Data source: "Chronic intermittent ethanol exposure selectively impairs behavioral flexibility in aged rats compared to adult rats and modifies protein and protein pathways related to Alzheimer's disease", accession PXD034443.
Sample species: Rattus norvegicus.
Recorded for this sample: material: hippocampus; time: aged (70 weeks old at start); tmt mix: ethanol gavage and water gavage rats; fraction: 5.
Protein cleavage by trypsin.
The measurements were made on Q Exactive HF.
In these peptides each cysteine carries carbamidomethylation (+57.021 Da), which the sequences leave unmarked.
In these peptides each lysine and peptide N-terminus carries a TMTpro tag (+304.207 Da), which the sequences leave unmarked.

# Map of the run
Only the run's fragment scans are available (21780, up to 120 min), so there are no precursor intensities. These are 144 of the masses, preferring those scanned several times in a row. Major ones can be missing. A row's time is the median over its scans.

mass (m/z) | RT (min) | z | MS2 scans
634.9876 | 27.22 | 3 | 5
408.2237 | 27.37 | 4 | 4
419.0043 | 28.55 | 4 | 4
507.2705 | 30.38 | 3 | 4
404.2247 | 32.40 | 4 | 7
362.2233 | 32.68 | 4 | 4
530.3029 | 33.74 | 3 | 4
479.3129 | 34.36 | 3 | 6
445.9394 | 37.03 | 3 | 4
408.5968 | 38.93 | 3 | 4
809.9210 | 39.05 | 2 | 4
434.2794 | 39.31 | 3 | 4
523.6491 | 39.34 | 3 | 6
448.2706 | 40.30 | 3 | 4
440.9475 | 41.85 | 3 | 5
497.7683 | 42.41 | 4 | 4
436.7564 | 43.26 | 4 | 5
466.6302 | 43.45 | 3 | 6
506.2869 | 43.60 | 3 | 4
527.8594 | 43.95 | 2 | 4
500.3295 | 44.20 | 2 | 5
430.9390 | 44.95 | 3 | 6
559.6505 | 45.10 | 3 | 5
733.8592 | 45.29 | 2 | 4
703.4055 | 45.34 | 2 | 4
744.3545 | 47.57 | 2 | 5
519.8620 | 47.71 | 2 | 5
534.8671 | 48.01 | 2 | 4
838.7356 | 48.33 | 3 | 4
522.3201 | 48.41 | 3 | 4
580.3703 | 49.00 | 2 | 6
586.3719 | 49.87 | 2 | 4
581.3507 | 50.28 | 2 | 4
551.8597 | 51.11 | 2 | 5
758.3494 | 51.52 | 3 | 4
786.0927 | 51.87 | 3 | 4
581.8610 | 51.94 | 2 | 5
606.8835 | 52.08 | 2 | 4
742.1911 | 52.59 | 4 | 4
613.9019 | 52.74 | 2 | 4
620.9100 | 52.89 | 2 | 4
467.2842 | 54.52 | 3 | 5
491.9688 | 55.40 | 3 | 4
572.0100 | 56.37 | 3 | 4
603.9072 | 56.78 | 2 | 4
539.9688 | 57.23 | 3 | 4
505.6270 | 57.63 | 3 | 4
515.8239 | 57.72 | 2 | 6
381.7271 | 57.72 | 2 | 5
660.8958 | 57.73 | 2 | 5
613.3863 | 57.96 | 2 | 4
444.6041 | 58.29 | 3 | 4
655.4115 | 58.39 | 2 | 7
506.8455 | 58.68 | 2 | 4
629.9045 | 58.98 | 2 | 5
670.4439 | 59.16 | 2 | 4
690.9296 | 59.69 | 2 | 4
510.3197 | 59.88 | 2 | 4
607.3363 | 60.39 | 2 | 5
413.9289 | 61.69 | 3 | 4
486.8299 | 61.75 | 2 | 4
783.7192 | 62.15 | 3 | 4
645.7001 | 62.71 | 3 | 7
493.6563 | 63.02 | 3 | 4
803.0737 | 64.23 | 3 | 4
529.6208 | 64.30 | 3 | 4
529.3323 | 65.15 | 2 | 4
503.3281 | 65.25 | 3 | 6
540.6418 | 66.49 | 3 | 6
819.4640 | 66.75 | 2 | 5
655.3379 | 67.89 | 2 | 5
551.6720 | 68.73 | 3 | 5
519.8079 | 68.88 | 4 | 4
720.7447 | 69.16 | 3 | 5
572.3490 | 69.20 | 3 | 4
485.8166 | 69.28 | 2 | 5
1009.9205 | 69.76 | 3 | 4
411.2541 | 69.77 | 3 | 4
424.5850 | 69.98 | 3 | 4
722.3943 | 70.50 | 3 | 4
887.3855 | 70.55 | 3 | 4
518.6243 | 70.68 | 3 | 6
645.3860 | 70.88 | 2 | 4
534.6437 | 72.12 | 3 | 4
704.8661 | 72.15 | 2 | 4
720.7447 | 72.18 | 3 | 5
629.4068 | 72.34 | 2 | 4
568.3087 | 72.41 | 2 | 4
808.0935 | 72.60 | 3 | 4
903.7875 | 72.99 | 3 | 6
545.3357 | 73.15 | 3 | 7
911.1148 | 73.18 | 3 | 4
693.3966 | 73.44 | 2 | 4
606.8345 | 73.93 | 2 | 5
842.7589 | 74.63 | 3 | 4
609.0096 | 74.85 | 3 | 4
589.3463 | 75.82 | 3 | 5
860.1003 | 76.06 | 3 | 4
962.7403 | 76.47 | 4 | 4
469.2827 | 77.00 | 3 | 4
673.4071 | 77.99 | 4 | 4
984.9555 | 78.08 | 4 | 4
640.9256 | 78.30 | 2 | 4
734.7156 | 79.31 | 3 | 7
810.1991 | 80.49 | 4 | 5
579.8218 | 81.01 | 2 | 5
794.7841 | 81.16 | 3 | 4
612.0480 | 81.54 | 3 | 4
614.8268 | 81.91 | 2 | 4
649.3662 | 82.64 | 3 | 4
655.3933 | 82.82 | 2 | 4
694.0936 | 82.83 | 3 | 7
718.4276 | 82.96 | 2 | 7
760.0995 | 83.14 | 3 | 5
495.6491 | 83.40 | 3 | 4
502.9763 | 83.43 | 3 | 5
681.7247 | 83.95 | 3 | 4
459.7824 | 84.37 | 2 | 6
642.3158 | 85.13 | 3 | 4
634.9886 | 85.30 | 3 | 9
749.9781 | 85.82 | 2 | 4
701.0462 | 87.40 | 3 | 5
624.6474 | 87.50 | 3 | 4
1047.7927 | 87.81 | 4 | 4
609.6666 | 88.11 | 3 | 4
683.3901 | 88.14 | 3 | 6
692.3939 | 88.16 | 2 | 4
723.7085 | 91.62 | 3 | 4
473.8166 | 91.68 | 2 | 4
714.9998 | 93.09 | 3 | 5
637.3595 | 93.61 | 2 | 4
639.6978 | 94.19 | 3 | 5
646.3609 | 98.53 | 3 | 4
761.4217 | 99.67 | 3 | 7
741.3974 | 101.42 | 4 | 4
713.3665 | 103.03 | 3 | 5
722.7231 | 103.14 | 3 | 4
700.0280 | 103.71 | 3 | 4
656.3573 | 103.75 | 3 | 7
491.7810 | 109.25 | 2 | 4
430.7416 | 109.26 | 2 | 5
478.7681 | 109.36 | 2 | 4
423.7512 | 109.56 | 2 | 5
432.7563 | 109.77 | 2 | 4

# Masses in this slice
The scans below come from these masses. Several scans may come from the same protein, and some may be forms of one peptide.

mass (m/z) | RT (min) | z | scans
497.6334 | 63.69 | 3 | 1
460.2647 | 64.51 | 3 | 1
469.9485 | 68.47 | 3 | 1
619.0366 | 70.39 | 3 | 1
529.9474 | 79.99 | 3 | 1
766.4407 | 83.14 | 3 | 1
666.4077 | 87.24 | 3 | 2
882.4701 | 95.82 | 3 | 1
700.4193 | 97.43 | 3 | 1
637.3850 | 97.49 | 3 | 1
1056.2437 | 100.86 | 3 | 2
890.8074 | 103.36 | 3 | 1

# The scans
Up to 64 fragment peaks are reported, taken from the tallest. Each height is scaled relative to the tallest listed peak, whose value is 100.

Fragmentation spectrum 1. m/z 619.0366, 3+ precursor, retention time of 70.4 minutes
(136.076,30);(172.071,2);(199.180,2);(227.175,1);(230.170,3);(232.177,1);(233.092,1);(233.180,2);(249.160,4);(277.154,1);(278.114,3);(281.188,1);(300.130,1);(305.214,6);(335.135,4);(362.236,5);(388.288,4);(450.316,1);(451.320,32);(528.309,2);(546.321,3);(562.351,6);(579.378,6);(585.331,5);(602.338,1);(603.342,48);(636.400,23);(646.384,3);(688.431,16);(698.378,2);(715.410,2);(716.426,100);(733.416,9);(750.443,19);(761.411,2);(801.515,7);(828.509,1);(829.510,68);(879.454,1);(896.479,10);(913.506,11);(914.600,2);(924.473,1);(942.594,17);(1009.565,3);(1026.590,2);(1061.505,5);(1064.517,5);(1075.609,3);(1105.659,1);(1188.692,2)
Annotation:
ion	m/z
y1 +K	451.32
y2 +Q	579.38
y3 +G	636.40
y4 +N	750.44
y5 +Y	913.51
y6 +L	1026.59
b1 +G	362.24
b3 +PS	546.32
b4 +G	603.34
b5 +L	716.43
b6 +L	829.51
b7 +L	942.59
b8 +Y	1105.66
y2-NH3	562.35
y4-NH3	733.42
y5-NH3	896.48
y6-NH3	1009.57
b3-H2O	528.31
b4-H2O	585.33
a5	688.43
a6	801.52
a7	914.60
internal NG	172.07
internal LL-CO	199.18
internal LL	227.18
internal LY-CO	249.16
internal LY	277.15
internal YN	278.11
internal NGQ	300.13
internal YNG	335.14
Imm-Y	136.08
tag ion	305.21
Proposed sequence: GPSGLLLYNGQK 0.99
Protein: Agrin (Agrn, F1LPF2)

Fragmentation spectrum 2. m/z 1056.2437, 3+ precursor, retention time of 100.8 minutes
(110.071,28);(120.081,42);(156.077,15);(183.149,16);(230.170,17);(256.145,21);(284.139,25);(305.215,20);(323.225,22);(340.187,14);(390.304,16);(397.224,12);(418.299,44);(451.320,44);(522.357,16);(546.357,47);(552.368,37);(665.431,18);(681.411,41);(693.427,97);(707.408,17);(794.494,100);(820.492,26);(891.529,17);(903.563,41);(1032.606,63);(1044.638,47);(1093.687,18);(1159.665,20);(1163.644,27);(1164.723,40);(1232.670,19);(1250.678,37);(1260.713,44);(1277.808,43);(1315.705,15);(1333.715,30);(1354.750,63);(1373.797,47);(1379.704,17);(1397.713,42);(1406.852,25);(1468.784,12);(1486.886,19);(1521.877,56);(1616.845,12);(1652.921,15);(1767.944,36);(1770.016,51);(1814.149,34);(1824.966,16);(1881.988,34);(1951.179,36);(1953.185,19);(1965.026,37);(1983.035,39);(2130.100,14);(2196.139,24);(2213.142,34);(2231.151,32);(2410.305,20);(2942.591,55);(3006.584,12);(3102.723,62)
Annotation:
ion	m/z
y1 +K	451.32
y2 +T	552.37
y3 +E	681.41
y4 +L	794.49
y6 +HI	1044.64
y7 +D	1159.67
y8 +T	1260.71
y9 +L	1373.80
y10 +I	1486.89
y12 +PW	1770.02
b1 +I	418.30
b2 +Q	546.36
b3 +F	693.43
b5 +PI	903.56
b6 +E	1032.61
b7 +M	1163.64
b8 +S	1250.68
b9 +M(ox)	1397.71
y18-CH4SO	2410.31
b8-H2O	1232.67
b9-CH4SO	1333.72
b9-H2O	1379.70
b11-CH4SO	1616.85
b16-CH4SO	2196.14
a1	390.30
a3	665.43
internal PW-CO	256.15
internal PW	284.14
internal PIE	340.19
internal PWI	397.22
Imm-H	110.07
Imm-F	120.08
tag ion	305.22
Proposed sequence: IQFPIEMSM(ox)PWILTDHILETK 0.99
Protein: Cytoplasmic FMR1-interacting protein (Cyfip2, A0A0G2JT63)

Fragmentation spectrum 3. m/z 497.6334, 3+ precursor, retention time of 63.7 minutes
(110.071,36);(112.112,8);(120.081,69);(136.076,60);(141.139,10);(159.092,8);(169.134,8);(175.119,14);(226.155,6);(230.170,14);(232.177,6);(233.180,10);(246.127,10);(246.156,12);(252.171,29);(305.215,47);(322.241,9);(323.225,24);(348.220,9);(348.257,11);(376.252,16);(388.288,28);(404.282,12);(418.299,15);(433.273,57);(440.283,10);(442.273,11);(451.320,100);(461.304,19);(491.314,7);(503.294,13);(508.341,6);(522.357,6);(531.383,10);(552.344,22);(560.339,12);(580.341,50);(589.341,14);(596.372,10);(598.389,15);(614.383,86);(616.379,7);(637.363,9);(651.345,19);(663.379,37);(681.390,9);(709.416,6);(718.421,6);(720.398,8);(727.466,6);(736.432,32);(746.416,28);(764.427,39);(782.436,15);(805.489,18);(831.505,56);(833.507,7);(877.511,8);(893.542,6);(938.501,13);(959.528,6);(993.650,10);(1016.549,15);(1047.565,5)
Annotation:
ion	m/z
y1 +K	451.32
y2 +Y	614.38
y3 +I	727.47
b1 +A	376.25
b2 +G	433.27
b3 +F	580.34
b4 +T	681.39
b5 +T(-h2o)	764.43
b6 +I	877.51
y2-H2O	596.37
y5-H2O	893.54
b4-H2O	663.38
b5-H2O	746.42
a1	348.26
a3	552.34
a5	736.43
Imm-F	120.08
Imm-Y	136.08
tag ion	305.22
Proposed sequence: AGFTT(-h2o)IYK 0.80; or AGFT(-h2o)TIYK 0.10
The doubt is over which residue is modified.
Protein: Leucine-rich glioma-inactivated protein 1 (Lgi1, Q8K4Y5)

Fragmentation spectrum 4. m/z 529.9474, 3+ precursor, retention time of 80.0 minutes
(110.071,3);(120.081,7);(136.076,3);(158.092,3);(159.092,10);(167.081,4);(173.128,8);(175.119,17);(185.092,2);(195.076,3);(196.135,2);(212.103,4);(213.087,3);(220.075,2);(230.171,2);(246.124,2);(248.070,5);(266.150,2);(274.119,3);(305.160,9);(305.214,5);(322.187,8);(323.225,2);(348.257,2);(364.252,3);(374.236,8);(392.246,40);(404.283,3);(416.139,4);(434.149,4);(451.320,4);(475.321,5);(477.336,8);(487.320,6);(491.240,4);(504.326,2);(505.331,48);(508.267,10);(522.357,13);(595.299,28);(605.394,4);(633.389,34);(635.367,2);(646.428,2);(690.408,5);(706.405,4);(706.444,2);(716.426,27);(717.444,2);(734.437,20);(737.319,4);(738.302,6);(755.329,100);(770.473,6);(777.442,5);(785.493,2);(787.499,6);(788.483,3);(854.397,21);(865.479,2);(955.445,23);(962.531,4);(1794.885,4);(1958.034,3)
Annotation:
ion	m/z
y1 +R	175.12
y2 +F	322.19
y3 +W	508.27
y4 +S	595.30
y5 +C	755.33
y6 +V	854.40
y7 +T	955.45
b1 +S	392.25
b2 +L	505.33
b3 +Q	633.39
b4 +T	734.44
y1-NH3	158.09
y2-NH3	305.16
y3-NH3	491.24
y3-NH3 2+	246.12
y5-H2O	737.32
y5-NH3	738.30
b2-H2O	487.32
b4-H2O	716.43
a1	364.25
a2	477.34
a3	605.39
a4	706.44
internal CS-CO	220.08
internal CS	248.07
internal SW	274.12
internal CSW-H2O	416.14
internal CSW	434.15
Imm-F	120.08
Imm-W	159.09
tag ion	305.21
Proposed sequence: SLQTVCSWFR 0.99
Protein: Ufm1-specific protease 2 (Ufsp2, Q5XIB4)

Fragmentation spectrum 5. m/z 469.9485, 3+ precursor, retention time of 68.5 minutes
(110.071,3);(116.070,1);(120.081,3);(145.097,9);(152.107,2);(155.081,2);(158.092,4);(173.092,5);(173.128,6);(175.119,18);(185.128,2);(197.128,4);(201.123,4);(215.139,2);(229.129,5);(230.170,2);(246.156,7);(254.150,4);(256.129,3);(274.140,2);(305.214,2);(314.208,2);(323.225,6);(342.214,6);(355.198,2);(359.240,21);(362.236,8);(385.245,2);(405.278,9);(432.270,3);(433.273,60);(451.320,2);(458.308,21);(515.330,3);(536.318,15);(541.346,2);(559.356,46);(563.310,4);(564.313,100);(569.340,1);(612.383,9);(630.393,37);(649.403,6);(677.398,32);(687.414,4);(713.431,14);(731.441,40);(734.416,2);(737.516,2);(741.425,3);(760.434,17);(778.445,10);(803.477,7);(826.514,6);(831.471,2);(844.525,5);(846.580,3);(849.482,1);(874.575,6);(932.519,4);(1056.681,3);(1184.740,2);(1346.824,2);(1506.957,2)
Annotation:
ion	m/z
y1 +R	175.12
y2 +A	246.16
y3 +L	359.24
y4 +V	458.31
y5 +T	559.36
y6 +A	630.39
y7 +T	731.44
y8 +L	844.53
b1 +G	362.24
b2 +A	433.27
b3 +M	564.31
b4 +L	677.40
b5 +T	778.45
b6 +A	849.48
y1-NH3	158.09
y2-NH3	229.13
y3-NH3	342.21
y5-H2O	541.35
y6-H2O	612.38
y7-H2O	713.43
y8-H2O	826.51
b5-H2O	760.43
b6-H2O	831.47
b7-H2O	932.52
a2	405.28
a3	536.32
a4	649.40
internal TA-CO	145.10
internal TA-H2O	155.08
internal TA	173.09
internal TV-CO	173.13
internal LA	185.13
internal LT-H2O	197.13
internal TV	201.12
internal LT	215.14
internal TAT-H2O	256.13
internal TAT	274.14
internal TVL	314.21
internal ATVL	385.25
tag ion	305.21
Proposed sequence: GAMLTATVLAR 0.99
Protein: Intercellular adhesion molecule 5 (Icam5, D4A435)

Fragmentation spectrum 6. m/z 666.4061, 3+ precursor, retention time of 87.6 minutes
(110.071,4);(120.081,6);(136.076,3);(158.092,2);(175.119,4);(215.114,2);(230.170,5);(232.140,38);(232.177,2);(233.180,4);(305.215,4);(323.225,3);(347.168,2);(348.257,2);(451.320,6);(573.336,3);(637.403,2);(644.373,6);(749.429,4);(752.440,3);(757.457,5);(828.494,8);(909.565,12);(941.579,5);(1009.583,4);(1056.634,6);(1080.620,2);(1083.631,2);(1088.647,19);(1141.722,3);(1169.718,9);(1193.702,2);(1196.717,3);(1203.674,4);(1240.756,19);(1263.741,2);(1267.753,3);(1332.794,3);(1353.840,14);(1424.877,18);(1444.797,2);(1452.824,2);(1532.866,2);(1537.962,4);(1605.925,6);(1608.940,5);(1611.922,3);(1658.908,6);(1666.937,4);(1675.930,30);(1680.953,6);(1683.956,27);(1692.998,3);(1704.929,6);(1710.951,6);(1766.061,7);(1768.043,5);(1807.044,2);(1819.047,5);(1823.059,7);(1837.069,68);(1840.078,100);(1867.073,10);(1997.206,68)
Annotation:
ion	m/z
y1 +R	175.12
y2 +G	232.14
y3 +D	347.17
y5 +LL	573.34
y6 +A	644.37
y7 +L	757.46
y8 +A	828.49
y9 +L	941.58
y10 +F	1088.65
y11 +D	1203.67
b3 +GKD	909.57
b4 +F	1056.63
b5 +L	1169.72
b6 +A	1240.76
b7 +L	1353.84
b8 +A	1424.88
b9 +L	1537.96
b11 +LD	1766.06
y1-NH3	158.09
y2-NH3	215.11
a5	1141.72
precursor	1997.21
Imm-F	120.08
tag ion	305.22
Proposed sequence: GKDFLALALLDGR 0.99
Protein: Agrin (Agrn, F1LPF2)

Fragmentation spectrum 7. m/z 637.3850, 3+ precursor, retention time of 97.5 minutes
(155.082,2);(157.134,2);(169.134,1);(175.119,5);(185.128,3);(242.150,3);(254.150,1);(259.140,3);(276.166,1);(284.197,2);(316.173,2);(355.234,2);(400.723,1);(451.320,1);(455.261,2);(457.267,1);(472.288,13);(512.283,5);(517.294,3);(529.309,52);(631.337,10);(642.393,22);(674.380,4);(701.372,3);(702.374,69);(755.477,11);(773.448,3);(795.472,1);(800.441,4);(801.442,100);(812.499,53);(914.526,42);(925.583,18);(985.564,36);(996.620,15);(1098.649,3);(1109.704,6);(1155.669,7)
Annotation:
ion	m/z
y1 +R	175.12
y2 +T	276.17
y4 +PV	472.29
y5 +G	529.31
y6 +L	642.39
y7 +L	755.48
y8 +G	812.50
y9 +L	925.58
y10 +A	996.62
y11 +L	1109.70
b2 +PD	517.29
b4 +GG	631.34
b5 +A	702.37
b6 +V	801.44
b7 +L	914.53
b8 +A	985.56
b9 +L	1098.65
b10 +G	1155.67
y2-NH3	259.14
y4-NH3	455.26
y5-NH3	512.28
y8-NH3	795.47
a5	674.38
a6	773.45
internal GP	155.08
internal LA-CO	157.13
internal LA	185.13
internal ALG	242.15
internal GPV	254.15
internal AVL	284.20
internal AVLA	355.23
Proposed sequence: PDGGAVLALGLLGPVTR 0.99
Protein: Intercellular adhesion molecule 5 (Icam5, D4A435)

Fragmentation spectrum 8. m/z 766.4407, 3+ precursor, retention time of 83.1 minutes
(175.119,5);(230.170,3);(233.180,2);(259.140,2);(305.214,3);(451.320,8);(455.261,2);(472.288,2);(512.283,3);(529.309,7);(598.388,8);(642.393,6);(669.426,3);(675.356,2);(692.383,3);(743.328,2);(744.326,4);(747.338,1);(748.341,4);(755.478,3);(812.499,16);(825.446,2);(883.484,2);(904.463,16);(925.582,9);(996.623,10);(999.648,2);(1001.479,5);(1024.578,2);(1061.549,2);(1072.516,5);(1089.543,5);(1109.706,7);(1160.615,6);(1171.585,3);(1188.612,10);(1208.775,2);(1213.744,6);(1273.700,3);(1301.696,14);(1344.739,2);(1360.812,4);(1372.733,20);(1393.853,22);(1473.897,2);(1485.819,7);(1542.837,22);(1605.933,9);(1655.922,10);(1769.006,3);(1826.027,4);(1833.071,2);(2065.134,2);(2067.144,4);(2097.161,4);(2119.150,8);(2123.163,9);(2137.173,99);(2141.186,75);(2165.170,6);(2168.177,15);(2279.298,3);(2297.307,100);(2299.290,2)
Compared with scan 7, the neutral mass is about 387.17 Da heavier. Recurring here: scan 7's y4, y5, y6, y7, y8, y9, y10 and y11. Shifted by that mass: that scan's b2 to 904.46 (b5 here), b5 to 1089.54 (b8 here), b6 to 1188.61 (b9 here), b7 to 1301.70 (b10 here), b8 to 1372.73 (b11 here).
Annotation:
ion	m/z
y1 +R	175.12
y4 +PVT	472.29
y5 +G	529.31
y6 +L	642.39
y7 +L	755.48
y8 +G	812.50
y9 +L	925.58
y10 +A	996.62
y11 +L	1109.71
y12 +V	1208.78
y15 +GGA	1393.85
y17 +PD	1605.93
y19 +AR	1833.07
b3 +CAR	692.38
b5 +PD	904.46
b8 +GGA	1089.54
b9 +V	1188.61
b10 +L	1301.70
b11 +A	1372.73
b12 +L	1485.82
b13 +G	1542.84
b14 +L	1655.92
b15 +L	1769.01
b16 +G	1826.03
y2-NH3	259.14
y4-NH3	455.26
y5-NH3	512.28
b3-NH3	675.36
b7-NH3	1001.48
b8-NH3	1072.52
b9-NH3	1171.59
a8	1061.55
a9	1160.62
a10	1273.70
a11	1344.74
precursor	2297.31
tag ion	305.21
Proposed sequence: CARPDGGAVLALGLLGPVTR 0.99
Protein: Intercellular adhesion molecule 5 (Icam5, D4A435)

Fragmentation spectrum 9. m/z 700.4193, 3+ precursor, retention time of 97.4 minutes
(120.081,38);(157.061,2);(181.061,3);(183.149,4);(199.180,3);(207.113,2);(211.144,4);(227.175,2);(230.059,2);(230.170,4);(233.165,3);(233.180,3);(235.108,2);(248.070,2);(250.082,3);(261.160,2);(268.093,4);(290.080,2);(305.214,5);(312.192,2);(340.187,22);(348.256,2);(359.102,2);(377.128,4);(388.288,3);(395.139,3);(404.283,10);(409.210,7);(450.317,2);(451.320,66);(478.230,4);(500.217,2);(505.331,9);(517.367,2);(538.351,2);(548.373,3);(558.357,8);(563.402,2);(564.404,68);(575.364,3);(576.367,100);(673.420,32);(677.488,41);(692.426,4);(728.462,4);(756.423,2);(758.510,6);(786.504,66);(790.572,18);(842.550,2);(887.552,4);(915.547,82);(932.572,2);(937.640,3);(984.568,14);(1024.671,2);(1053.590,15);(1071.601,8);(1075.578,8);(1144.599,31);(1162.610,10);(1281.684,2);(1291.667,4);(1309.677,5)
Annotation:
ion	m/z
y1 +K	451.32
y2 +L	564.40
y3 +L	677.49
y4 +L	790.57
y5 +F	937.64
y6 +S	1024.67
b1 +V	404.28
b2 +T	505.33
b3 +A	576.37
b4 +P	673.42
b5 +L	786.50
b6 +E	915.55
b7 +C	1075.58
b8 +S	1162.61
b9 +F	1309.68
b3-H2O	558.36
b8-H2O	1144.60
b9-H2O	1291.67
a3	548.37
a5	758.51
a6	887.55
a9	1281.68
internal PL-CO	183.15
internal LL-CO	199.18
internal SF-CO	207.11
internal PL	211.14
internal LL	227.18
internal CS-H2O	230.06
internal FL-CO	233.17
internal SF	235.11
internal CS	248.07
internal FL	261.16
internal EC	290.08
internal PLE	340.19
internal CSF-H2O	377.13
internal CSF	395.14
internal PLEC	500.22
Imm-F	120.08
tag ion	305.21
Proposed sequence: VTAPLECSFLLLK 0.99
Protein: Zinc finger TRAF-type-containing protein 1 (Zftraf1, P0DW89)

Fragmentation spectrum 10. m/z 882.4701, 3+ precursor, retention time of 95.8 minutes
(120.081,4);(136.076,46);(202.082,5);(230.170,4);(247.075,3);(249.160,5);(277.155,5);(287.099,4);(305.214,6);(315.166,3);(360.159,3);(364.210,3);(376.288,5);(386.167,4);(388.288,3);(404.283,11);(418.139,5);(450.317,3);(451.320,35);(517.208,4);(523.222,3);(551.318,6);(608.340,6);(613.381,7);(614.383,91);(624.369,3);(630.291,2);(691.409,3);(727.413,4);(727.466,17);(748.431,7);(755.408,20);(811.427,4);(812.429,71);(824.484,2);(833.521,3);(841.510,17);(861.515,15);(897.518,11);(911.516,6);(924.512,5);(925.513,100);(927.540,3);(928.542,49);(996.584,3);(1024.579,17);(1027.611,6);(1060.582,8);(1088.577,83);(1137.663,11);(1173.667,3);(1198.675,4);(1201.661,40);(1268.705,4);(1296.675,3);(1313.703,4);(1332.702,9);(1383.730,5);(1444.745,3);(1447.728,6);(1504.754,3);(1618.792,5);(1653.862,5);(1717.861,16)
Annotation:
ion	m/z
y1 +K	451.32
y2 +Y	614.38
y3 +I	727.47
y4 +N	841.51
y5 +S	928.54
y6 +V	1027.61
y8 +GN	1198.68
y9 +D	1313.70
y10 +M	1444.75
b1 +V	404.28
b2 +M(ox)	551.32
b3 +G	608.34
b4 +F	755.41
b5 +G	812.43
b6 +L	925.51
b7 +Y	1088.58
b8 +L	1201.66
b9 +M	1332.70
b10 +D	1447.73
b11 +G	1504.75
b12 +N	1618.79
b13 +V	1717.86
y4-NH3	824.48
y5-NH3	911.52
y9-NH3	1296.68
b4-CH4SO	691.41
b5-CH4SO	748.43
b6-CH4SO	861.52
b7-CH4SO	1024.58
b8-CH4SO	1137.66
b9-CH4SO	1268.71
b10-CH4SO	1383.73
b13-CH4SO	1653.86
a1	376.29
a4	727.41
a6	897.52
a7	1060.58
a8	1173.67
internal SN	202.08
internal MD	247.08
internal LY-CO	249.16
internal LY	277.16
internal DGN	287.10
internal SNI	315.17
internal LMD	360.16
internal DGNV	386.17
internal MDGN	418.14
internal YLMD	523.22
Imm-F	120.08
Imm-Y	136.08
tag ion	305.21
Proposed sequence: VM(ox)GFGLYLMDGNVSNIYK 0.99
Protein: Cytoplasmic FMR1-interacting protein (Cyfip2, A0A0G2JT63)

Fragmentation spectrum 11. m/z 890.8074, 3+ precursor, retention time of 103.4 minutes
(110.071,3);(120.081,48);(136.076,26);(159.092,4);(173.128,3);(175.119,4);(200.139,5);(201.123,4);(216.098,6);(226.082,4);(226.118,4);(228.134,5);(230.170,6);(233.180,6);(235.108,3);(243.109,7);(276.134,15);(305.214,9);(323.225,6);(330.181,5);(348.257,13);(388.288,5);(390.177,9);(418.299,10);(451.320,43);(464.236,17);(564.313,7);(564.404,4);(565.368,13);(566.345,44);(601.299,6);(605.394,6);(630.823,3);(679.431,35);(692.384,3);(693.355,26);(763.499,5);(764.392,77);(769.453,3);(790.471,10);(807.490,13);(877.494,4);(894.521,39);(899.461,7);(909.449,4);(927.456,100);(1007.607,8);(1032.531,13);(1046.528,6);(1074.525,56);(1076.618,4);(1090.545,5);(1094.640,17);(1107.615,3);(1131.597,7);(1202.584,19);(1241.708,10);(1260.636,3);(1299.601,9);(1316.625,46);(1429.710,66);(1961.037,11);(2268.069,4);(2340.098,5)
Annotation:
ion	m/z
y1 +K	451.32
y2 +D	566.35
y3 +L	679.43
y4 +Q	807.49
y5 +S	894.52
y6 +L	1007.61
y7 +S	1094.64
y8 +F	1241.71
b2 +CV	564.31
b3 +E	693.36
b4 +A	764.39
b5 +Y	927.46
b6 +F	1074.53
b7 +Q	1202.58
b8 +N	1316.63
b9 +L	1429.71
y5-NH3	877.49
y7-H2O	1076.62
y14-NH3	1961.04
b5-H2O	909.45
b8-NH3	1299.60
a5	899.46
a6	1046.53
internal SL-CO	173.13
internal NL-CO	200.14
internal SL	201.12
internal SQ	216.10
internal NL	228.13
internal AY	235.11
internal QN	243.11
internal FQ	276.13
internal FQN	390.18
Imm-F	120.08
Imm-Y	136.08
tag ion	305.21
Proposed sequence: CVEAYFQNLFSLSQLDK 0.99
Protein: Complex I assembly factor ACAD9, mitochondrial (Acad9, B1WC61)

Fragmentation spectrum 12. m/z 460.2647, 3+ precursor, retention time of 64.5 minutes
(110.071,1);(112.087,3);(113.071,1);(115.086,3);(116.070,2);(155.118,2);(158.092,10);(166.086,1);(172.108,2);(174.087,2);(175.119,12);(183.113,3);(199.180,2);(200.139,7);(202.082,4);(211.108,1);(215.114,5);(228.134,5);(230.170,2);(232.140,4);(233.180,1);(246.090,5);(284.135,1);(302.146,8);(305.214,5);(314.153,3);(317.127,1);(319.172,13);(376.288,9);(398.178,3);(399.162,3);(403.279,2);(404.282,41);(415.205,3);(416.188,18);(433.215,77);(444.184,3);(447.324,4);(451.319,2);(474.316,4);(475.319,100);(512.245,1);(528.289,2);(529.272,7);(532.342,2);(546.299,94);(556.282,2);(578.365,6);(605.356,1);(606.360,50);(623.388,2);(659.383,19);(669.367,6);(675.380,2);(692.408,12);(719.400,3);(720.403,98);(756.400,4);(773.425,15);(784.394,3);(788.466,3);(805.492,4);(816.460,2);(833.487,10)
Annotation:
ion	m/z
y1 +R	175.12
y2 +G	232.14
y3 +S	319.17
y4 +N	433.22
y5 +L	546.30
y6 +I	659.38
y7 +N	773.43
b1 +V	404.28
b2 +A	475.32
b3 +M	606.36
b4 +N	720.40
b5 +I	833.49
y1-NH3	158.09
y2-NH3	215.11
y3-NH3	302.15
y4-H2O	415.21
y4-NH3	416.19
y5-H2O	528.29
y5-NH3	529.27
y7-NH3	756.40
b5-NH3	816.46
a1	376.29
a2	447.32
a3	578.37
a4	692.41
a5	805.49
internal NS-CO	174.09
internal NI-CO	200.14
internal NS	202.08
internal NI	228.13
internal MN	246.09
internal AMN	317.13
Imm-R-NH3	112.09
tag ion	305.21
Proposed sequence: VAMNILNSGR 0.99
Protein: Complex I assembly factor ACAD9, mitochondrial (Acad9, B1WC61)

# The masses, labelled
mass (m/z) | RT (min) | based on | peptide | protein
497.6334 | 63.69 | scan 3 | AGFTT(-h2o)IYK (site uncertain) | Lgi1
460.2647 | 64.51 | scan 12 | VAMNILNSGR | Acad9
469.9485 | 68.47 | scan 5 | GAMLTATVLAR | Icam5
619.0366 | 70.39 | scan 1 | GPSGLLLYNGQK | Agrn
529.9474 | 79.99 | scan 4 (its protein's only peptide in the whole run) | SLQTVCSWFR | Ufsp2 (rests on one peptide)
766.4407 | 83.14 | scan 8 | CARPDGGAVLALGLLGPVTR | Icam5
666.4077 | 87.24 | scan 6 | GKDFLALALLDGR | Agrn
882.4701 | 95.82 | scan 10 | VM(ox)GFGLYLMDGNVSNIYK | Cyfip2
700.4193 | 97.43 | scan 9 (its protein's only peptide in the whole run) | VTAPLECSFLLLK | Zftraf1 (rests on one peptide)
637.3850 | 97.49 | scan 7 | PDGGAVLALGLLGPVTR | Icam5
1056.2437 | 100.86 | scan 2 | IQFPIEMSM(ox)PWILTDHILETK | Cyfip2
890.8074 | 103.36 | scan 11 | CVEAYFQNLFSLSQLDK | Acad9

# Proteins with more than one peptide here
- Scans 1 and 6: 2 peptides of Agrin (Agrn, F1LPF2). These scans cover residues 1415-1427 and 1670-1681 of its 2066 residues.
- Scans 2 and 10: 2 peptides of Cytoplasmic FMR1-interacting protein (Cyfip2, A0A0G2JT63). These scans cover residues 266-283 and 660-680 of its 1278 residues.
- Scans 5, 7 and 8: 3 peptides of Intercellular adhesion molecule 5 (Icam5, D4A435). These scans cover residues 178-188 and 443-462 of its 917 residues.
- Scans 11 and 12: 2 peptides of Complex I assembly factor ACAD9, mitochondrial (Acad9, B1WC61). These scans cover residues 299-308 and 576-592 of its 625 residues.